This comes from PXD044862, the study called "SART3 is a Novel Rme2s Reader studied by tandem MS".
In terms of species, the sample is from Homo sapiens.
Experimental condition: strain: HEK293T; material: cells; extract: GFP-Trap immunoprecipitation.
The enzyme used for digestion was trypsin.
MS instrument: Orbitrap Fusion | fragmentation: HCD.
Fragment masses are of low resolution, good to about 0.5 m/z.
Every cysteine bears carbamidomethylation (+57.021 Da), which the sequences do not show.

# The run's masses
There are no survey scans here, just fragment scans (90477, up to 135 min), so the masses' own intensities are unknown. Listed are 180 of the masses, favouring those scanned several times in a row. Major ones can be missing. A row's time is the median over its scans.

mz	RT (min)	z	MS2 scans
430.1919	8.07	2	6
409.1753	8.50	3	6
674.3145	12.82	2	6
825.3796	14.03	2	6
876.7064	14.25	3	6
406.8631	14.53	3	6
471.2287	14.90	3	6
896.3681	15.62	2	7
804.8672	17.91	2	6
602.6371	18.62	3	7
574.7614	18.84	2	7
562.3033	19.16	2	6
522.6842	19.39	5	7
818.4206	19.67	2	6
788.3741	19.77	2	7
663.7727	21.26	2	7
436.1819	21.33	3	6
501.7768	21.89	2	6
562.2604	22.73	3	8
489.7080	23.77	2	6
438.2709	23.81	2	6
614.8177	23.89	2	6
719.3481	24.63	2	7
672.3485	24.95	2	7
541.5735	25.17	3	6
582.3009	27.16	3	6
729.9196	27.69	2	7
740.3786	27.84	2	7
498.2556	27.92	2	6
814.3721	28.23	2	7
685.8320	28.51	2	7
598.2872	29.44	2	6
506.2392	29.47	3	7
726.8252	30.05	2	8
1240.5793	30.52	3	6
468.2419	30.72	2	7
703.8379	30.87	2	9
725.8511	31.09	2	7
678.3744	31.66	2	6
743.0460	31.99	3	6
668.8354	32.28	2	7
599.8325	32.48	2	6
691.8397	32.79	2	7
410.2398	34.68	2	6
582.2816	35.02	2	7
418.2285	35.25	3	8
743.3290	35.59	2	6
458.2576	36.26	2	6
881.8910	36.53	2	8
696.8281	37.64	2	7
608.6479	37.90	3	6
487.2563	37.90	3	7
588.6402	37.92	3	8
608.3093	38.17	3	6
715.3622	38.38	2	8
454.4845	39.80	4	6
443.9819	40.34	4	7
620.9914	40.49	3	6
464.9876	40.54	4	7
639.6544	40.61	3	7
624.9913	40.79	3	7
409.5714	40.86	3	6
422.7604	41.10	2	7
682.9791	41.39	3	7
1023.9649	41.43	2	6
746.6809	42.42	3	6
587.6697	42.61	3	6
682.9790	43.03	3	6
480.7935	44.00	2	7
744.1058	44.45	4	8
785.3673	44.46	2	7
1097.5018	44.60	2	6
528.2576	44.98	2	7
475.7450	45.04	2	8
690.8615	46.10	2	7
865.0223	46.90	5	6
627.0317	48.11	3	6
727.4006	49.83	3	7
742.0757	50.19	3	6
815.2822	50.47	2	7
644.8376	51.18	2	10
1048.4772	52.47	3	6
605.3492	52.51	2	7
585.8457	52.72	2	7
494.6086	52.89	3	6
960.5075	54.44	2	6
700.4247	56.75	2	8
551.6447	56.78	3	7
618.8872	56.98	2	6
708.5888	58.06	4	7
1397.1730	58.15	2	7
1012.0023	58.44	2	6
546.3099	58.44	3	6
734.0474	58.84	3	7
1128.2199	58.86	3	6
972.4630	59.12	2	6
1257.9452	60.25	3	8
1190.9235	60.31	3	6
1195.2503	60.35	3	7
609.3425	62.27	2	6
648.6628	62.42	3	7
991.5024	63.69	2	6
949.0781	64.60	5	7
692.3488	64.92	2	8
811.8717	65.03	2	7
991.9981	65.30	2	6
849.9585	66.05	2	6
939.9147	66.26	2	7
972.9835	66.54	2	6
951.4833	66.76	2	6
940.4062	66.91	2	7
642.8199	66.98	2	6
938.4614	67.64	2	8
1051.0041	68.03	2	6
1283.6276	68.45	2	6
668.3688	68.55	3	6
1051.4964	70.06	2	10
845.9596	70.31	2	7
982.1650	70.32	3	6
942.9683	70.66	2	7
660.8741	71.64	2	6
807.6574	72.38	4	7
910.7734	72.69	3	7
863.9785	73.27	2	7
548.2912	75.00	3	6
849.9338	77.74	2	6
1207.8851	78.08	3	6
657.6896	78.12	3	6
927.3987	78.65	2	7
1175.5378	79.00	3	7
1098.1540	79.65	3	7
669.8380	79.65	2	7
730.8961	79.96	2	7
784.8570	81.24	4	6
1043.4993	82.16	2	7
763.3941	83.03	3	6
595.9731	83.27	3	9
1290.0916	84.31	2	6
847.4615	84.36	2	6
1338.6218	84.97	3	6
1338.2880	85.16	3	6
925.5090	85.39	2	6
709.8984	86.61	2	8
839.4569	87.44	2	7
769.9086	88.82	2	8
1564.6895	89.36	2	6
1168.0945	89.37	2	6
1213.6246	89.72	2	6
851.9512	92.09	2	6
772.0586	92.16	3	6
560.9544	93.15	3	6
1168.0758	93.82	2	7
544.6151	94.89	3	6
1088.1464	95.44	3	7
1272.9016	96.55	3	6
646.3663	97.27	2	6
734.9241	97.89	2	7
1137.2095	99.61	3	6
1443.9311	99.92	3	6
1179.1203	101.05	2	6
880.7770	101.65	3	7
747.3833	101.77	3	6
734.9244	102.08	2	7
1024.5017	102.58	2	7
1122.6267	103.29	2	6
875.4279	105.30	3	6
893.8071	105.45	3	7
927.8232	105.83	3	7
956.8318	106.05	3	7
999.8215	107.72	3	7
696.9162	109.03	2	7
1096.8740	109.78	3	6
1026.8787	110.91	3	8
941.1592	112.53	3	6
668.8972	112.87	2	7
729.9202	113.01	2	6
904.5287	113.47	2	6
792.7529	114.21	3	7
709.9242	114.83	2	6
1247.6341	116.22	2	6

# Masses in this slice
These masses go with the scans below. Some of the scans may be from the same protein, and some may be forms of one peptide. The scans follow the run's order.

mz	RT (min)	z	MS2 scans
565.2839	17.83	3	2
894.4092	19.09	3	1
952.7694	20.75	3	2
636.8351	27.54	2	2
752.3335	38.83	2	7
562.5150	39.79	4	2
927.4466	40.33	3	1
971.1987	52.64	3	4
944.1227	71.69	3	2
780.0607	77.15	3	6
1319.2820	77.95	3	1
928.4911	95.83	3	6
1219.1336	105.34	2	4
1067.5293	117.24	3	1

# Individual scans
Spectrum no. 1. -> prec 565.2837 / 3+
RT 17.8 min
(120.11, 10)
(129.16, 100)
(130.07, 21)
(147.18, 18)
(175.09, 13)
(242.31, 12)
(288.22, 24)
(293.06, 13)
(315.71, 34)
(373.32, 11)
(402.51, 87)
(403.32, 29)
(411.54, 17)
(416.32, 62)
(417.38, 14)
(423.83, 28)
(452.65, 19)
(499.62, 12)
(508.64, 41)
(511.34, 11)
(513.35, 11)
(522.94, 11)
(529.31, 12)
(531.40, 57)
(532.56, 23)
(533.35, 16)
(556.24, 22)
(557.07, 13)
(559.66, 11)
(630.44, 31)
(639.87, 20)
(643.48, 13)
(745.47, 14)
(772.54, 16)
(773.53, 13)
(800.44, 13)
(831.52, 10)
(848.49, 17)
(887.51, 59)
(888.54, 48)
Peptide matches:
* KQQM(ox)LENQM(ox)EVRK, 99%
Protein: Spectrin beta chain, non-erythrocytic 1 (SPTBN1, Q01082)
Labelled peaks:
y1-H2O or b2 2+ 129.16
y3 402.51
y4 531.40
b8 2+ 508.64
y3 13C 403.32
y4 13C 532.56
y1 147.18
y12 3+ 522.94
precursor-H2O 3+ 559.66

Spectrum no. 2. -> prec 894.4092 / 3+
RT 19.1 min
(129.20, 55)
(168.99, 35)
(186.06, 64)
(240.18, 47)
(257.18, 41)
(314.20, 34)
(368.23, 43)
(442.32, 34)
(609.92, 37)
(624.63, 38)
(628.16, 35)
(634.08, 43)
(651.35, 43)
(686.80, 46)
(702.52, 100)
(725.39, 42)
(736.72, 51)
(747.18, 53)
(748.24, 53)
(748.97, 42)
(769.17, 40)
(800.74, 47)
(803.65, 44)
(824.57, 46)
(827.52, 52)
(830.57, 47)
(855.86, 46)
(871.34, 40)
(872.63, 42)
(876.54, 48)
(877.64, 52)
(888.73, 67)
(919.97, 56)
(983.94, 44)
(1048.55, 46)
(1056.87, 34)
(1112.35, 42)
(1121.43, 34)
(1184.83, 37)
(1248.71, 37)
Peptide matches:
* GQQQQQQQQGAVGHGYYM(ox)AGGTSQK, 90%
Protein: Angiomotin-like protein 1 (AMOTL1, Q8IY63)
Labelled peaks:
precursor-H2O 3+ 888.73
b2 186.06
y1-H2O 129.20
y14 2+ 736.72
y16 2+ 800.74
y13 2+ 686.80
y2-H2O 257.18
y22 2+ 1184.83
y23 2+ 1248.71
b3 314.20
y20 2+ 1056.87
y10 1121.43
b4 442.32

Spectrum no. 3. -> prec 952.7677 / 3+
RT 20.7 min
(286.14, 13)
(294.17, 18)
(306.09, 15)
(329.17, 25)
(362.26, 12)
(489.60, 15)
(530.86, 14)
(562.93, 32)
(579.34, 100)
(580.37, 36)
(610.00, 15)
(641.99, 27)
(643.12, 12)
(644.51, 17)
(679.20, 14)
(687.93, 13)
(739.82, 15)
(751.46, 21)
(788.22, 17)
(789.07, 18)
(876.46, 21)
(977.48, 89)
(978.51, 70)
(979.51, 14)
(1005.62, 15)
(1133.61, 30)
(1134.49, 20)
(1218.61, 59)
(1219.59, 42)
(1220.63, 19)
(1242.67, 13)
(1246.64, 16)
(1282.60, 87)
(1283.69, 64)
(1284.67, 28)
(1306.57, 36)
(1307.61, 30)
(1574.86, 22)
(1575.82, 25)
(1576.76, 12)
Peptide matches:
* YPDHMKQHDFFKSAM(ox)PEGYVQER, 90%
Protein: Green fluorescent protein (GFP, P42212, Aequorea victoria)
Labelled peaks:
y8 977.48
y11 1282.60
y8 13C 978.51
y11 13C 1283.69
y9 2+ 562.93
y11 2+ 641.99
b12 13C 1575.82
b12 1574.86
y6 751.46
b12 2+ 788.22
b5 644.51
y8 2+ 489.60
y2-H2O 286.14

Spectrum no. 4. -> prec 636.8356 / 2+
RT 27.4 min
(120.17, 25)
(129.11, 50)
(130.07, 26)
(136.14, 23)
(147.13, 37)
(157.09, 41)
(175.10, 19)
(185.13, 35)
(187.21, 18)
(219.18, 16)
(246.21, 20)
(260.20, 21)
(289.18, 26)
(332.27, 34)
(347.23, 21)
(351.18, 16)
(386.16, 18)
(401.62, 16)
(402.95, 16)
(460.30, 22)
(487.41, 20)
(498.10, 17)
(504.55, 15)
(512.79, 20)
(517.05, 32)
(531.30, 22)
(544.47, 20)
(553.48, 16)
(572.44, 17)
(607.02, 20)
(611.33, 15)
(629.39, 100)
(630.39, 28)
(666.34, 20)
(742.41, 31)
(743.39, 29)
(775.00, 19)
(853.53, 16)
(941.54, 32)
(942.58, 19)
Peptide matches:
* AIM(ox)AQLPQEQK, 85%
* another sequence or form, 15%
Protein: Catenin alpha-1 (CTNNA1, P35221)
Labelled peaks:
y5 629.39
y1-H2O 129.11
a2 157.09
y1 147.13
b2 185.13
b3 332.27
y8 941.54
y6 742.41
y5 13C 630.39
b5 531.30
y8 13C 942.58
y3-H2O or b4-NH3 386.16
y5-H2O 611.33

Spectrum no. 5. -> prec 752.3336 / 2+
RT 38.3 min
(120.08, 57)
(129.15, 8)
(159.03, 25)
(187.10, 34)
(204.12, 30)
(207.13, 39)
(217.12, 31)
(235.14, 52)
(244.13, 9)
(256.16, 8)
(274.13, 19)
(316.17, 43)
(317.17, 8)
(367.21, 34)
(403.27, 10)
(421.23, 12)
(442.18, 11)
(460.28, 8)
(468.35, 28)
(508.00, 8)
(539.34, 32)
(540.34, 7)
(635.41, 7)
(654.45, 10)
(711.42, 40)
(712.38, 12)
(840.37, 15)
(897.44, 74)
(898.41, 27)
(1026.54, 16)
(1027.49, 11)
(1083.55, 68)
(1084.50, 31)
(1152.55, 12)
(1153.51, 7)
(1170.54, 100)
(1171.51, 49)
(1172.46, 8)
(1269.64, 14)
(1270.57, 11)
Peptide matches:
* FSVSGEGEGDATYGK, 99%
Protein: Green fluorescent protein (GFP, P42212, Aequorea victoria)
Labelled peaks:
y12 1170.54
y9 897.44
y11 1083.55
b2 235.14
y12 13C 1171.51
b3-H2O 316.17
y7 711.42
a2 207.13
y3 367.21
y5 539.34
b2-H2O 217.12
y11 13C 1084.50
y2 204.12
y4 468.35
y9 13C 898.41
y10 1026.54
y8 840.37
y13 1269.64
y7 13C 712.38
y12-H2O 1152.55
b4 421.23
y10 13C 1027.49
y13 13C 1270.57
y6 654.45
b4-H2O 403.27
y1-H2O 129.15
b5-H2O 460.28
y5 13C 540.34
y13 2+ 635.41

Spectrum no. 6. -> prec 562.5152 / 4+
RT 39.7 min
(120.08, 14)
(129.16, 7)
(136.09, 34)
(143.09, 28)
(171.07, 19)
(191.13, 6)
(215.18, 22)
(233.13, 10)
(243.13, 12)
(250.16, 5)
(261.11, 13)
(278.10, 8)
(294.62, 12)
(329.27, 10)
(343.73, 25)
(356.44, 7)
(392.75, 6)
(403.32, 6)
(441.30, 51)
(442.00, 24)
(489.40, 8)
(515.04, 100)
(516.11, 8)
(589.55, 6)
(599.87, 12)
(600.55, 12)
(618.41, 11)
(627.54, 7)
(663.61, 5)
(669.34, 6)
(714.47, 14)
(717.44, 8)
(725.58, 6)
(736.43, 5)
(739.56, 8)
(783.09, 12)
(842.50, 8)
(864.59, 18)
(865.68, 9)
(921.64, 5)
Peptide matches:
* LEYNYN(deam)SHNVYIM(ox)ADKQK, 50%
* LEYNYNSHN(deam)VYIM(ox)ADKQK, 30%
* LEYN(deam)YNSHNVYIM(ox)ADKQK, 15%
Protein: Green fluorescent protein (GFP, P42212, Aequorea victoria)
Labelled peaks under the best match:
imm. Y 136.09
a2 215.18
y14 2+ 864.59
b2 243.13
y13 2+ 783.09
b10 2+ 618.41
y1-H2O 129.16
y5 589.55
y3 403.32
y12 2+ 725.58
y6 736.43
y15 2+ 921.64

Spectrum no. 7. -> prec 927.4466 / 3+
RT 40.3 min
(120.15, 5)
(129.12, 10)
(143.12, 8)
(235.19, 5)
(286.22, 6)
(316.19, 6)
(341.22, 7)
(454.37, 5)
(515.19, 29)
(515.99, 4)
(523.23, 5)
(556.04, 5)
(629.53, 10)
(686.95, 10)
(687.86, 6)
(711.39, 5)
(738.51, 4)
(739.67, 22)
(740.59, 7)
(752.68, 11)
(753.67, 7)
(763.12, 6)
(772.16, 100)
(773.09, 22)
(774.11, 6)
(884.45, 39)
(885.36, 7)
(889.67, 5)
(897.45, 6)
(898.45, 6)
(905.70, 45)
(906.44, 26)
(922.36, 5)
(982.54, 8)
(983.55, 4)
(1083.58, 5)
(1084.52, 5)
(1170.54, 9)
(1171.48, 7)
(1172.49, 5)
Relative to scan 5, this peptide measures about 1276.67 Da heavier. The peaks in common include that scan's y7, y9, y11 and y12.
Peptide matches:
* LVELDGDVNGHKFSVSGEGEGDATYGK, 50%
* another sequence or form, 50%
Protein: Green fluorescent protein (GFP, P42212, Aequorea victoria), if the peptide is right
Labelled peaks:
b23 3+ 772.16
y17 2+ or y26-NH3 3+ 884.45
y15 2+ 752.68
y1-H2O 129.12
y12 1170.54
y12 13C 1171.48
y9 897.45
y7 711.39
imm. F 120.15
y11 1083.58

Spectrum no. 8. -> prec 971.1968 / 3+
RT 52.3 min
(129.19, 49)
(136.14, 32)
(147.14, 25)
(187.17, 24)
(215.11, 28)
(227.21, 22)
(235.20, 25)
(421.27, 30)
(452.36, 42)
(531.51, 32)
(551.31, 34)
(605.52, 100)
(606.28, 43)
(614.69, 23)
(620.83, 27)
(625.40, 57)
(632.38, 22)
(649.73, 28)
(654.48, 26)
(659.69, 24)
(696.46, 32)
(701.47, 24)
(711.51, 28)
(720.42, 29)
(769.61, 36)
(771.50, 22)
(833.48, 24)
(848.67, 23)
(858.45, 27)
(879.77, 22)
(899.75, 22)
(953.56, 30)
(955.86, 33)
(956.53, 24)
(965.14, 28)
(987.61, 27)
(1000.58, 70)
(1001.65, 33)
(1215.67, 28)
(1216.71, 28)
Peptide matches:
* KPLPDHVSIVEPKDEILPTTPISEQK at M+1, 45%
* another sequence or form, 55%
Protein: Small ribosomal subunit protein uS3 (RPS3, P23396), if the peptide is right
Labelled peaks:
y9 1000.58
y1-H2O 129.19
y8 2+ 452.36
b5 551.31
y9 13C 1001.65
b17 2+ 955.86
y17-H2O 2+ 953.56
b11 1215.67
precursor-H2O 3+ 965.14
y23 3+ 858.45
b9 987.61
y1 147.14
y6 701.47
y15 2+ 848.67
b16 2+ 899.75
b24 3+ 879.77

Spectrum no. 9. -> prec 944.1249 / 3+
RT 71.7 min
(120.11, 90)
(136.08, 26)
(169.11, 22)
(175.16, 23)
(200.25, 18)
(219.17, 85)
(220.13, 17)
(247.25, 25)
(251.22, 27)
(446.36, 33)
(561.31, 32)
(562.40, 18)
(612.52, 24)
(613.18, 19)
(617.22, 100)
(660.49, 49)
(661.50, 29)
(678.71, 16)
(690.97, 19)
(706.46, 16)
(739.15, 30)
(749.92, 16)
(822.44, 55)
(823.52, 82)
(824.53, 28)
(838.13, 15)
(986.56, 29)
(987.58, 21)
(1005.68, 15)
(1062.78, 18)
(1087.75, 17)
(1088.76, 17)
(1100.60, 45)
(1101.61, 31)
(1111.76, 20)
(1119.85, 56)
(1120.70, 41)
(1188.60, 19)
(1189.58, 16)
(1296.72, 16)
Peptide matches:
* SMKFVDGLM(ox)IHSGDPVNYYVDTAVR, 95%
Protein: Small ribosomal subunit protein uS3 (RPS3, P23396)
Labelled peaks:
imm. F 120.11
b2 219.17
y7 823.52
y20 2+ 1119.85
y6 660.49
y9 1100.60
y4 446.36
y5 561.31
y9 13C 1101.61
y8 986.56
y7 13C 824.53
imm. Y 136.08
y1 175.16
y8 13C 987.58
y12 2+ 706.46
y11 1296.72
y15-H2O 2+ 838.13

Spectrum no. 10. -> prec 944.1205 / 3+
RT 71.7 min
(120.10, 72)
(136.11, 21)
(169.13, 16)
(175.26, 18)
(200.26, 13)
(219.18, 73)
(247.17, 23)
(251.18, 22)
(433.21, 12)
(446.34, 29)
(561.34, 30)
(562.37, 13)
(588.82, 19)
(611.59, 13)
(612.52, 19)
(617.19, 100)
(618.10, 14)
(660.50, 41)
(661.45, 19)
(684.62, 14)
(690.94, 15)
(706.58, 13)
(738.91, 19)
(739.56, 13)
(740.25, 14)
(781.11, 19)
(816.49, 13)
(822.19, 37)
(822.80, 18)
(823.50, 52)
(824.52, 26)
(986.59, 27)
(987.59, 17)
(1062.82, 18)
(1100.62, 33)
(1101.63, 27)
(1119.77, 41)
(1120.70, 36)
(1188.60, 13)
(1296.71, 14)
Same precursor as scan 9 and at about the same time. The peaks in common include scan 9's y5, y6, y7, y8, y9, y11, y12 2+ and y20 2+.
Peptide matches:
* SMKFVDGLM(ox)IHSGDPVNYYVDTAVR, 95%
Protein: Small ribosomal subunit protein uS3 (RPS3, P23396)
Labelled peaks:
b2 219.18
imm. F 120.10
y7 823.50
y6 660.50
y20 2+ 1119.77
y9 1100.62
y5 561.34
y4 446.34
y9 13C 1101.63
y8 986.59
y7 13C 824.52
imm. Y 136.11
y6 13C 661.45
y1 175.26
y8 13C 987.59
y11 1296.71
y12 2+ 706.58
y5 13C 562.37
b15 2+ 816.49

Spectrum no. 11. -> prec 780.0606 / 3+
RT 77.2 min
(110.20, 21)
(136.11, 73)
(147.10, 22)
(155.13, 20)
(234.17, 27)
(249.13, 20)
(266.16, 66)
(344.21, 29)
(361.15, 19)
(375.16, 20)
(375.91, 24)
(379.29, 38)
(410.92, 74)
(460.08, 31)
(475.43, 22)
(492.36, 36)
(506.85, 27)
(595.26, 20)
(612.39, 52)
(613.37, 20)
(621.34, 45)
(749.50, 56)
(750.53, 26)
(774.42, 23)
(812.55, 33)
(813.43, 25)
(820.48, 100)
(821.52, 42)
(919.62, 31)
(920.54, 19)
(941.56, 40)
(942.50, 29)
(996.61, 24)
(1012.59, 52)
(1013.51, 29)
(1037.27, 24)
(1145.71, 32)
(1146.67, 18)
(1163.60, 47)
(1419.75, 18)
Peptide matches:
* HQILEQAVEDYAETVHQLSK, 99%
Protein: Spectrin beta chain, non-erythrocytic 1 (SPTBN1, Q01082)
Labelled peaks:
b7 820.48
b7 2+ 410.92
imm. Y 136.11
b2 266.16
b6 749.50
y9 1012.59
y5 612.39
b10 1163.60
b5 621.34
b7 13C 821.52
y8 941.56
b3 379.29
b4 492.36
y7 812.55
b8 919.62
y8 13C 942.50
y9 13C 1013.51
y9 2+ 506.85
y2 234.17
b6 13C 750.53
y18 2+ 1037.27
b17 2+ 996.61
precursor-H2O 3+ 774.42
y1 147.10
y4 475.43
imm. H 110.20
b2-NH3 249.13
y5 13C 613.37
b6 2+ 375.16
b3-H2O 361.15
b8 13C 920.54
y12 1419.75

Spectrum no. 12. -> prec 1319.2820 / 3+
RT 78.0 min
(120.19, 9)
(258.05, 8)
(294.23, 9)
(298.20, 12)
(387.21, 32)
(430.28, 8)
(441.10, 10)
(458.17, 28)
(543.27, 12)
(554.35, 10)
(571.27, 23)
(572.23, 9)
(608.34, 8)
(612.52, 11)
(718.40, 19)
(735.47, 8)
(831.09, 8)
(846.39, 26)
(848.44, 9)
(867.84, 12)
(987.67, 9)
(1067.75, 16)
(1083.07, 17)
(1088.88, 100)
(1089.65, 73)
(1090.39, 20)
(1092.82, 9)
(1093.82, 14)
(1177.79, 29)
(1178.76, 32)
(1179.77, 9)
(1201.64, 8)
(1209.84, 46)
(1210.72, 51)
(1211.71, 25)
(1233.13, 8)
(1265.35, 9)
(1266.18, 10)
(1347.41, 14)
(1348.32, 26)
Peptide matches: no reliable match

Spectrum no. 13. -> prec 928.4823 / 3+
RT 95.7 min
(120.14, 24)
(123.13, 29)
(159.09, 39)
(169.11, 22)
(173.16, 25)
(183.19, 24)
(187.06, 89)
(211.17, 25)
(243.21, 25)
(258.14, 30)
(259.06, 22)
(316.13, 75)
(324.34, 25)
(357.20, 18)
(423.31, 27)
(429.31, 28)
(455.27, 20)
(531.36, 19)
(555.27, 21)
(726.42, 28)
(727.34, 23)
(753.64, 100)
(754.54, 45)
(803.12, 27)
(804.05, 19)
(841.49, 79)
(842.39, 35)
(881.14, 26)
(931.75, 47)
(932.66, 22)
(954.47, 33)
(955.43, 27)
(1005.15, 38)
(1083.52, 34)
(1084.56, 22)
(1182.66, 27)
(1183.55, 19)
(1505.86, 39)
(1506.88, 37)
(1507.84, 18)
Peptide matches:
* MSKGEELFTGVVPILVELDGDVNGHK, 90%
Protein: Green fluorescent protein (GFP, P42212, Aequorea victoria)
Labelled peaks:
y14 2+ 753.64
y8 841.49
y18 2+ 931.75
y14 1505.86
y19 2+ 1005.15
y14 13C 1506.88
y8 13C 842.39
y10 1083.52
y9 954.47
y7 726.42
y15 2+ 803.12
y11 1182.66
y17 2+ 881.14
imm. F 120.14
y10 13C 1084.56
y4 455.27
y11 13C 1183.55

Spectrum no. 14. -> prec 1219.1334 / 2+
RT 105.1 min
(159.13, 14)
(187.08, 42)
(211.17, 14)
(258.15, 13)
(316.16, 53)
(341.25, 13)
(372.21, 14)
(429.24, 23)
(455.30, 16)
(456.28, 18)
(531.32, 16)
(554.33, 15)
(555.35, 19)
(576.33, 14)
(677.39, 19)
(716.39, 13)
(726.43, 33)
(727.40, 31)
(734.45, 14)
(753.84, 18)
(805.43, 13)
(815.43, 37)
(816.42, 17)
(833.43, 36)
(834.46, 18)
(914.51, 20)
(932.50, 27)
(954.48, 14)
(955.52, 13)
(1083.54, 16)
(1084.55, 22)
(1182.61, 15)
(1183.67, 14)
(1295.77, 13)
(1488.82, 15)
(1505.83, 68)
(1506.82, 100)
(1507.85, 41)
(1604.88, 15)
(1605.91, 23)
Compared with scan 13, this peptide measures about 346.17 Da lighter. Recurring here: scan 13's y4, y7, y9, y10, y11 and y14.
Peptide matches:
* GEELFTGVVPILVELDGDVNGHK, 99%
Protein: Green fluorescent protein (GFP, P42212, Aequorea victoria)
Labelled peaks:
y14 1505.83
b3 316.16
b2 187.08
b8-H2O 815.43
b8 833.43
y7 726.43
b9 932.50
b4 429.24
b9-H2O 914.51
b6 677.39
b8 13C 834.46
b8-H2O 13C 816.42
y10 1083.54
y4 455.30
y15 1604.88
y5 554.33
y14-NH3 1488.82
y11 1182.61
y9 954.48
b7 734.45
a2 159.13
b5 576.33
b7-H2O 716.39
y12 1295.77
y3 341.25
a8 805.43

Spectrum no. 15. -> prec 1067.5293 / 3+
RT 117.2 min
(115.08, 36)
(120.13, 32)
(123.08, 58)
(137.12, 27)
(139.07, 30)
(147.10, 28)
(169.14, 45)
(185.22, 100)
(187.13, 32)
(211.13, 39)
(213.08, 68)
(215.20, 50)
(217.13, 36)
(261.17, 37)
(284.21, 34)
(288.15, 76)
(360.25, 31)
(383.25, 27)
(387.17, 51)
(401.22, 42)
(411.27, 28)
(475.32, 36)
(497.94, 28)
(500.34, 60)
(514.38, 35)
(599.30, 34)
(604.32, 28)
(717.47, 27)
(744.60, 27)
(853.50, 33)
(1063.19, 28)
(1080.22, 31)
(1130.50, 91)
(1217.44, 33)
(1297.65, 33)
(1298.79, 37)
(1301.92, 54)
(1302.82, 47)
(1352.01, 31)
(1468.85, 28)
Peptide matches:
* VLTDAVDDITSIDDFLAVSENHILEDVNK, 90%
Protein: Catenin alpha-1 (CTNNA1, P35221)
Labelled peaks:
a2 185.22
b11 or y20 2+ 1130.50
b2 213.08
b5 500.34
y23 2+ 1301.92
y2 261.17
y4 475.32
b6 599.30
y11 1297.65
imm. F 120.13
y3 360.25
y1 147.10
y5 604.32
b4-H2O 411.27
y6 717.47

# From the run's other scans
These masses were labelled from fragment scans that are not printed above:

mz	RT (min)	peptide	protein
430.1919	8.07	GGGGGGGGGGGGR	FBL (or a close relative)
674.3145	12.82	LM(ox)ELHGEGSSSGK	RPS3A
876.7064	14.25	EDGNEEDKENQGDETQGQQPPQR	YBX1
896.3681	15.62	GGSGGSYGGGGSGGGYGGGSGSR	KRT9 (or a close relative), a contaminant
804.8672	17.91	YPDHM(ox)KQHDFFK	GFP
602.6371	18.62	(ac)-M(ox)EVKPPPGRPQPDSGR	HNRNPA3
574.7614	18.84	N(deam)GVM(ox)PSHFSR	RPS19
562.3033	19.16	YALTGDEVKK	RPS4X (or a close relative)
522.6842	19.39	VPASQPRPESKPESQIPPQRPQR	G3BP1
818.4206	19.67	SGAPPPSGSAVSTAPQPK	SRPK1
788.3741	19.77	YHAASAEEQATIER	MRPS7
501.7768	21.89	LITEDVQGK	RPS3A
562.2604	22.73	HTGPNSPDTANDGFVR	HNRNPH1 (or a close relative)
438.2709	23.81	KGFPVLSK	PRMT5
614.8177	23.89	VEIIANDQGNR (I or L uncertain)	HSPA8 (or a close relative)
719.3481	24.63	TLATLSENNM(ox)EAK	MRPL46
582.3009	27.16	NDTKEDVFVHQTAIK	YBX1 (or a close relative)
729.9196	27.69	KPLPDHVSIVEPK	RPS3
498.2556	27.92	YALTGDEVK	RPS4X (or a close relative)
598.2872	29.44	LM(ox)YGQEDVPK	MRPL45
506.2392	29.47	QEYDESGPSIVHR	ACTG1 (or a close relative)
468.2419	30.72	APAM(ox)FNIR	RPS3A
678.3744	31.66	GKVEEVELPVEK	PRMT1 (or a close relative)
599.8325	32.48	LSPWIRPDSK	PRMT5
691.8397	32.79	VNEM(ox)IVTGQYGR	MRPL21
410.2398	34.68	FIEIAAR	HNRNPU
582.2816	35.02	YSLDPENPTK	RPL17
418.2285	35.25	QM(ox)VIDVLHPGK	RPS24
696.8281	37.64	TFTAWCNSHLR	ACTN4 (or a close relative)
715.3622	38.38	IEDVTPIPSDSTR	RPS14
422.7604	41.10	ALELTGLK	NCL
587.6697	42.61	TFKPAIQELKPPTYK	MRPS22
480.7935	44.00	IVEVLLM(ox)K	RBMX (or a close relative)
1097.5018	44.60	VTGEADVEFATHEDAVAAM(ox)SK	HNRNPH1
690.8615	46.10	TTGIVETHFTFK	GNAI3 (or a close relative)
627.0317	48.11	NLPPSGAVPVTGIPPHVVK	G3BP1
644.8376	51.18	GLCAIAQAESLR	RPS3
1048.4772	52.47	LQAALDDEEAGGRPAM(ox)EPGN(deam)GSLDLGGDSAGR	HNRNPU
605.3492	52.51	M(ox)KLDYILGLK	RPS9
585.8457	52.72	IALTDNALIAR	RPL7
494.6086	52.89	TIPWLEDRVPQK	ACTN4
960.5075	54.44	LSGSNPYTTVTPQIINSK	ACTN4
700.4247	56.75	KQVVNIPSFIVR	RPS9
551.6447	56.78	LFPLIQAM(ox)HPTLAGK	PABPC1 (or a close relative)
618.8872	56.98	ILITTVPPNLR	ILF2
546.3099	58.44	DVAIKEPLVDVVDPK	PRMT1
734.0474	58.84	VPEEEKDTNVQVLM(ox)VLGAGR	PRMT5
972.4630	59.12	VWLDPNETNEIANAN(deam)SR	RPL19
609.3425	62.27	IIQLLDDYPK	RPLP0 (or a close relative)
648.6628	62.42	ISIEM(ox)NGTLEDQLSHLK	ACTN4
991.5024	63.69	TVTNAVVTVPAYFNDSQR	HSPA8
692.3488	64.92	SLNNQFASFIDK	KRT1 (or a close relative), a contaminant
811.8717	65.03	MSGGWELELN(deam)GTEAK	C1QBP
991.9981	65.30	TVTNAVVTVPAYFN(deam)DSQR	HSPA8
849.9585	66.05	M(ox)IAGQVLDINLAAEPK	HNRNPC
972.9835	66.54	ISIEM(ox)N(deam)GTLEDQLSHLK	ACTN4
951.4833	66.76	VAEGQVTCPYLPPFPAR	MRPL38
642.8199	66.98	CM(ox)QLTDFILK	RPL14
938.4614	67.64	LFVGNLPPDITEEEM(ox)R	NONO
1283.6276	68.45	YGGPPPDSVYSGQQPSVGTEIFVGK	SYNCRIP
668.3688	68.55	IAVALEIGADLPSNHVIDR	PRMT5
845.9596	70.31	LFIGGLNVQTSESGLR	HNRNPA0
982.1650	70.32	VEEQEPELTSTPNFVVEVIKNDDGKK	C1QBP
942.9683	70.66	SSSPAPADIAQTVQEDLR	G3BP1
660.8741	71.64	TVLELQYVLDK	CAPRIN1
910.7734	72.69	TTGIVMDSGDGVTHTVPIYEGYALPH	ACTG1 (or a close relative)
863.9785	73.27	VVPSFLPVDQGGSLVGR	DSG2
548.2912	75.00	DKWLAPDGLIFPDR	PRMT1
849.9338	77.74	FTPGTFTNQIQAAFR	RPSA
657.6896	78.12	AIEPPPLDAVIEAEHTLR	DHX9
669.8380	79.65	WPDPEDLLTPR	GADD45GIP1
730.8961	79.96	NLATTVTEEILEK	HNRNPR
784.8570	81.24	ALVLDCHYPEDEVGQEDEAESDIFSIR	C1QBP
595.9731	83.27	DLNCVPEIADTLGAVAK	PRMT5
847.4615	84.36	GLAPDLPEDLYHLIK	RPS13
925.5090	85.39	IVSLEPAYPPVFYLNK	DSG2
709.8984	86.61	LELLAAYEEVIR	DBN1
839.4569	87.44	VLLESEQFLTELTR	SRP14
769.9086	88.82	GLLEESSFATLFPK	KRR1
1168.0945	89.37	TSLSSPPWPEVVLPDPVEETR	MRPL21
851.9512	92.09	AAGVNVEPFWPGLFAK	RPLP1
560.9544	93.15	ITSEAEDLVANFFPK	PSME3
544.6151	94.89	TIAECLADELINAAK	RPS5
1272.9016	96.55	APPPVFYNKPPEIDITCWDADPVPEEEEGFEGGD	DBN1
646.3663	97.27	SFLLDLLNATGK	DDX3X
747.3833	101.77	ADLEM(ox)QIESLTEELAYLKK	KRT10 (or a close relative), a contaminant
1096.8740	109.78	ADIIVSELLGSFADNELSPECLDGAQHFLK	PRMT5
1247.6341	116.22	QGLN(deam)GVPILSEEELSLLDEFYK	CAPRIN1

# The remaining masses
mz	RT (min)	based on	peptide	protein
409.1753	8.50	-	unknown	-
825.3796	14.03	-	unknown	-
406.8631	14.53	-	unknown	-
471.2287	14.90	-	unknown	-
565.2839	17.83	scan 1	KQQM(ox)LENQM(ox)EVRK	SPTBN1
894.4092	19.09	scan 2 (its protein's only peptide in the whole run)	GQQQQQQQQGAVGHGYYM(ox)AGGTSQK	AMOTL1 (rests on one peptide)
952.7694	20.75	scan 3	YPDHMKQHDFFKSAM(ox)PEGYVQER	GFP
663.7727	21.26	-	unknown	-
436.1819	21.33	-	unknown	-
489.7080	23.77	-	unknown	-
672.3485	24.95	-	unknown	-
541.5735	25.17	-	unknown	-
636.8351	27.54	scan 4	AIM(ox)AQLPQEQK	CTNNA1
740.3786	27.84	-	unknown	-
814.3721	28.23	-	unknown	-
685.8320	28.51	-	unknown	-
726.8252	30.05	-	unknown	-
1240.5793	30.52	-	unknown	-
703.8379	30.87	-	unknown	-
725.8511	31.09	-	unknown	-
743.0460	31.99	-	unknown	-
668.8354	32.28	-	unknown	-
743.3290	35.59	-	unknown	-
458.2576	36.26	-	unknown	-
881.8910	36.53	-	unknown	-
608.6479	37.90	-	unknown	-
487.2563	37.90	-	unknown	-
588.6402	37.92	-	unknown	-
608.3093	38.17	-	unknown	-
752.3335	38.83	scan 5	FSVSGEGEGDATYGK	GFP
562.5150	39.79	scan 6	LEYNYN(deam)SHNVYIM(ox)ADKQK (site uncertain)	GFP
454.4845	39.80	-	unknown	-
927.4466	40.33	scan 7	LVELDGDVNGHKFSVSGEGEGDATYGK (uncertain)	GFP, if the peptide is right
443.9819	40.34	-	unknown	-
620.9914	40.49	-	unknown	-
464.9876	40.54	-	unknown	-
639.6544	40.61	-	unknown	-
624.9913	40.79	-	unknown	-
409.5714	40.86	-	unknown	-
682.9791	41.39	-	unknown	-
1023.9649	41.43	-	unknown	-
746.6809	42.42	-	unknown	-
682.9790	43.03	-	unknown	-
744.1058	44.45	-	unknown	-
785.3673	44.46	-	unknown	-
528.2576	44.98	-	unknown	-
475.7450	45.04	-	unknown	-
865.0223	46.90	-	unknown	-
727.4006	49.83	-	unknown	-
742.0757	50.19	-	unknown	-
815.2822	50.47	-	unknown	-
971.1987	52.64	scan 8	KPLPDHVSIVEPKDEILPTTPISEQK at M+1 (only a guess)	RPS3, if the peptide is right
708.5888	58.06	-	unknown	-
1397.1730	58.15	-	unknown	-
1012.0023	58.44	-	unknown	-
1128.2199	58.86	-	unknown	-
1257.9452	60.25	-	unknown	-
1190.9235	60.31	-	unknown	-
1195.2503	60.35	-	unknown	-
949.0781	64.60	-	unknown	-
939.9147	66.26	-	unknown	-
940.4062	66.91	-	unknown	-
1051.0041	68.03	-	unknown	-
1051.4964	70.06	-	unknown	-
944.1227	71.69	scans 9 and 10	SMKFVDGLM(ox)IHSGDPVNYYVDTAVR	RPS3
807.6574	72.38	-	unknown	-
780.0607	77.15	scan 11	HQILEQAVEDYAETVHQLSK	SPTBN1
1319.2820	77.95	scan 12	unknown	-
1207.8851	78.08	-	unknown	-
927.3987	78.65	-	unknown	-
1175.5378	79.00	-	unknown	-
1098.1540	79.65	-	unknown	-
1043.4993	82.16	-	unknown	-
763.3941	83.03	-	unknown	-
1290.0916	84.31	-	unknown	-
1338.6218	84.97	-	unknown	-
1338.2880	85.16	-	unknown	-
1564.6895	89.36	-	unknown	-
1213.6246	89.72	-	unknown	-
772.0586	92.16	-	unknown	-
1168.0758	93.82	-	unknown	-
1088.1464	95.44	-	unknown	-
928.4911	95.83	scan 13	MSKGEELFTGVVPILVELDGDVNGHK	GFP
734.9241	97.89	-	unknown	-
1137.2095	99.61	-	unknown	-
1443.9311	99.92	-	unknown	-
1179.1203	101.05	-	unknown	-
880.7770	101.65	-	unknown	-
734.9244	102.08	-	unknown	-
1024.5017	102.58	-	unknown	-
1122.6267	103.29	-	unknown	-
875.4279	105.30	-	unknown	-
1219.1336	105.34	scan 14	GEELFTGVVPILVELDGDVNGHK	GFP
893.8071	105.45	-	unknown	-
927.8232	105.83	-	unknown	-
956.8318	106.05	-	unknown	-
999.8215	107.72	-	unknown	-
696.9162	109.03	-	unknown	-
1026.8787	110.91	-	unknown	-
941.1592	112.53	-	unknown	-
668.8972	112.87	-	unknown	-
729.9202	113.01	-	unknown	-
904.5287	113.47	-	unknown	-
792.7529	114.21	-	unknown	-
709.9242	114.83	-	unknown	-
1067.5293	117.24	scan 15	VLTDAVDDITSIDDFLAVSENHILEDVNK	CTNNA1

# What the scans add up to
- Scans 1 and 11: 2 peptides of Spectrin beta chain, non-erythrocytic 1 (SPTBN1, Q01082). These scans cover residues 1421-1433 and 1634-1653 of its 2364 residues.
- Scans 3, 5, 6, 13 and 14: 5 peptides of Green fluorescent protein (GFP, P42212, Aequorea victoria). These scans cover residues 1-41, 74-96 and 141-158 of its 238 residues. Scan 7 may belong here too.
- Scans 4 and 15: 2 peptides of Catenin alpha-1 (CTNNA1, P35221). These scans cover residues 497-525 and 671-681 of its 906 residues.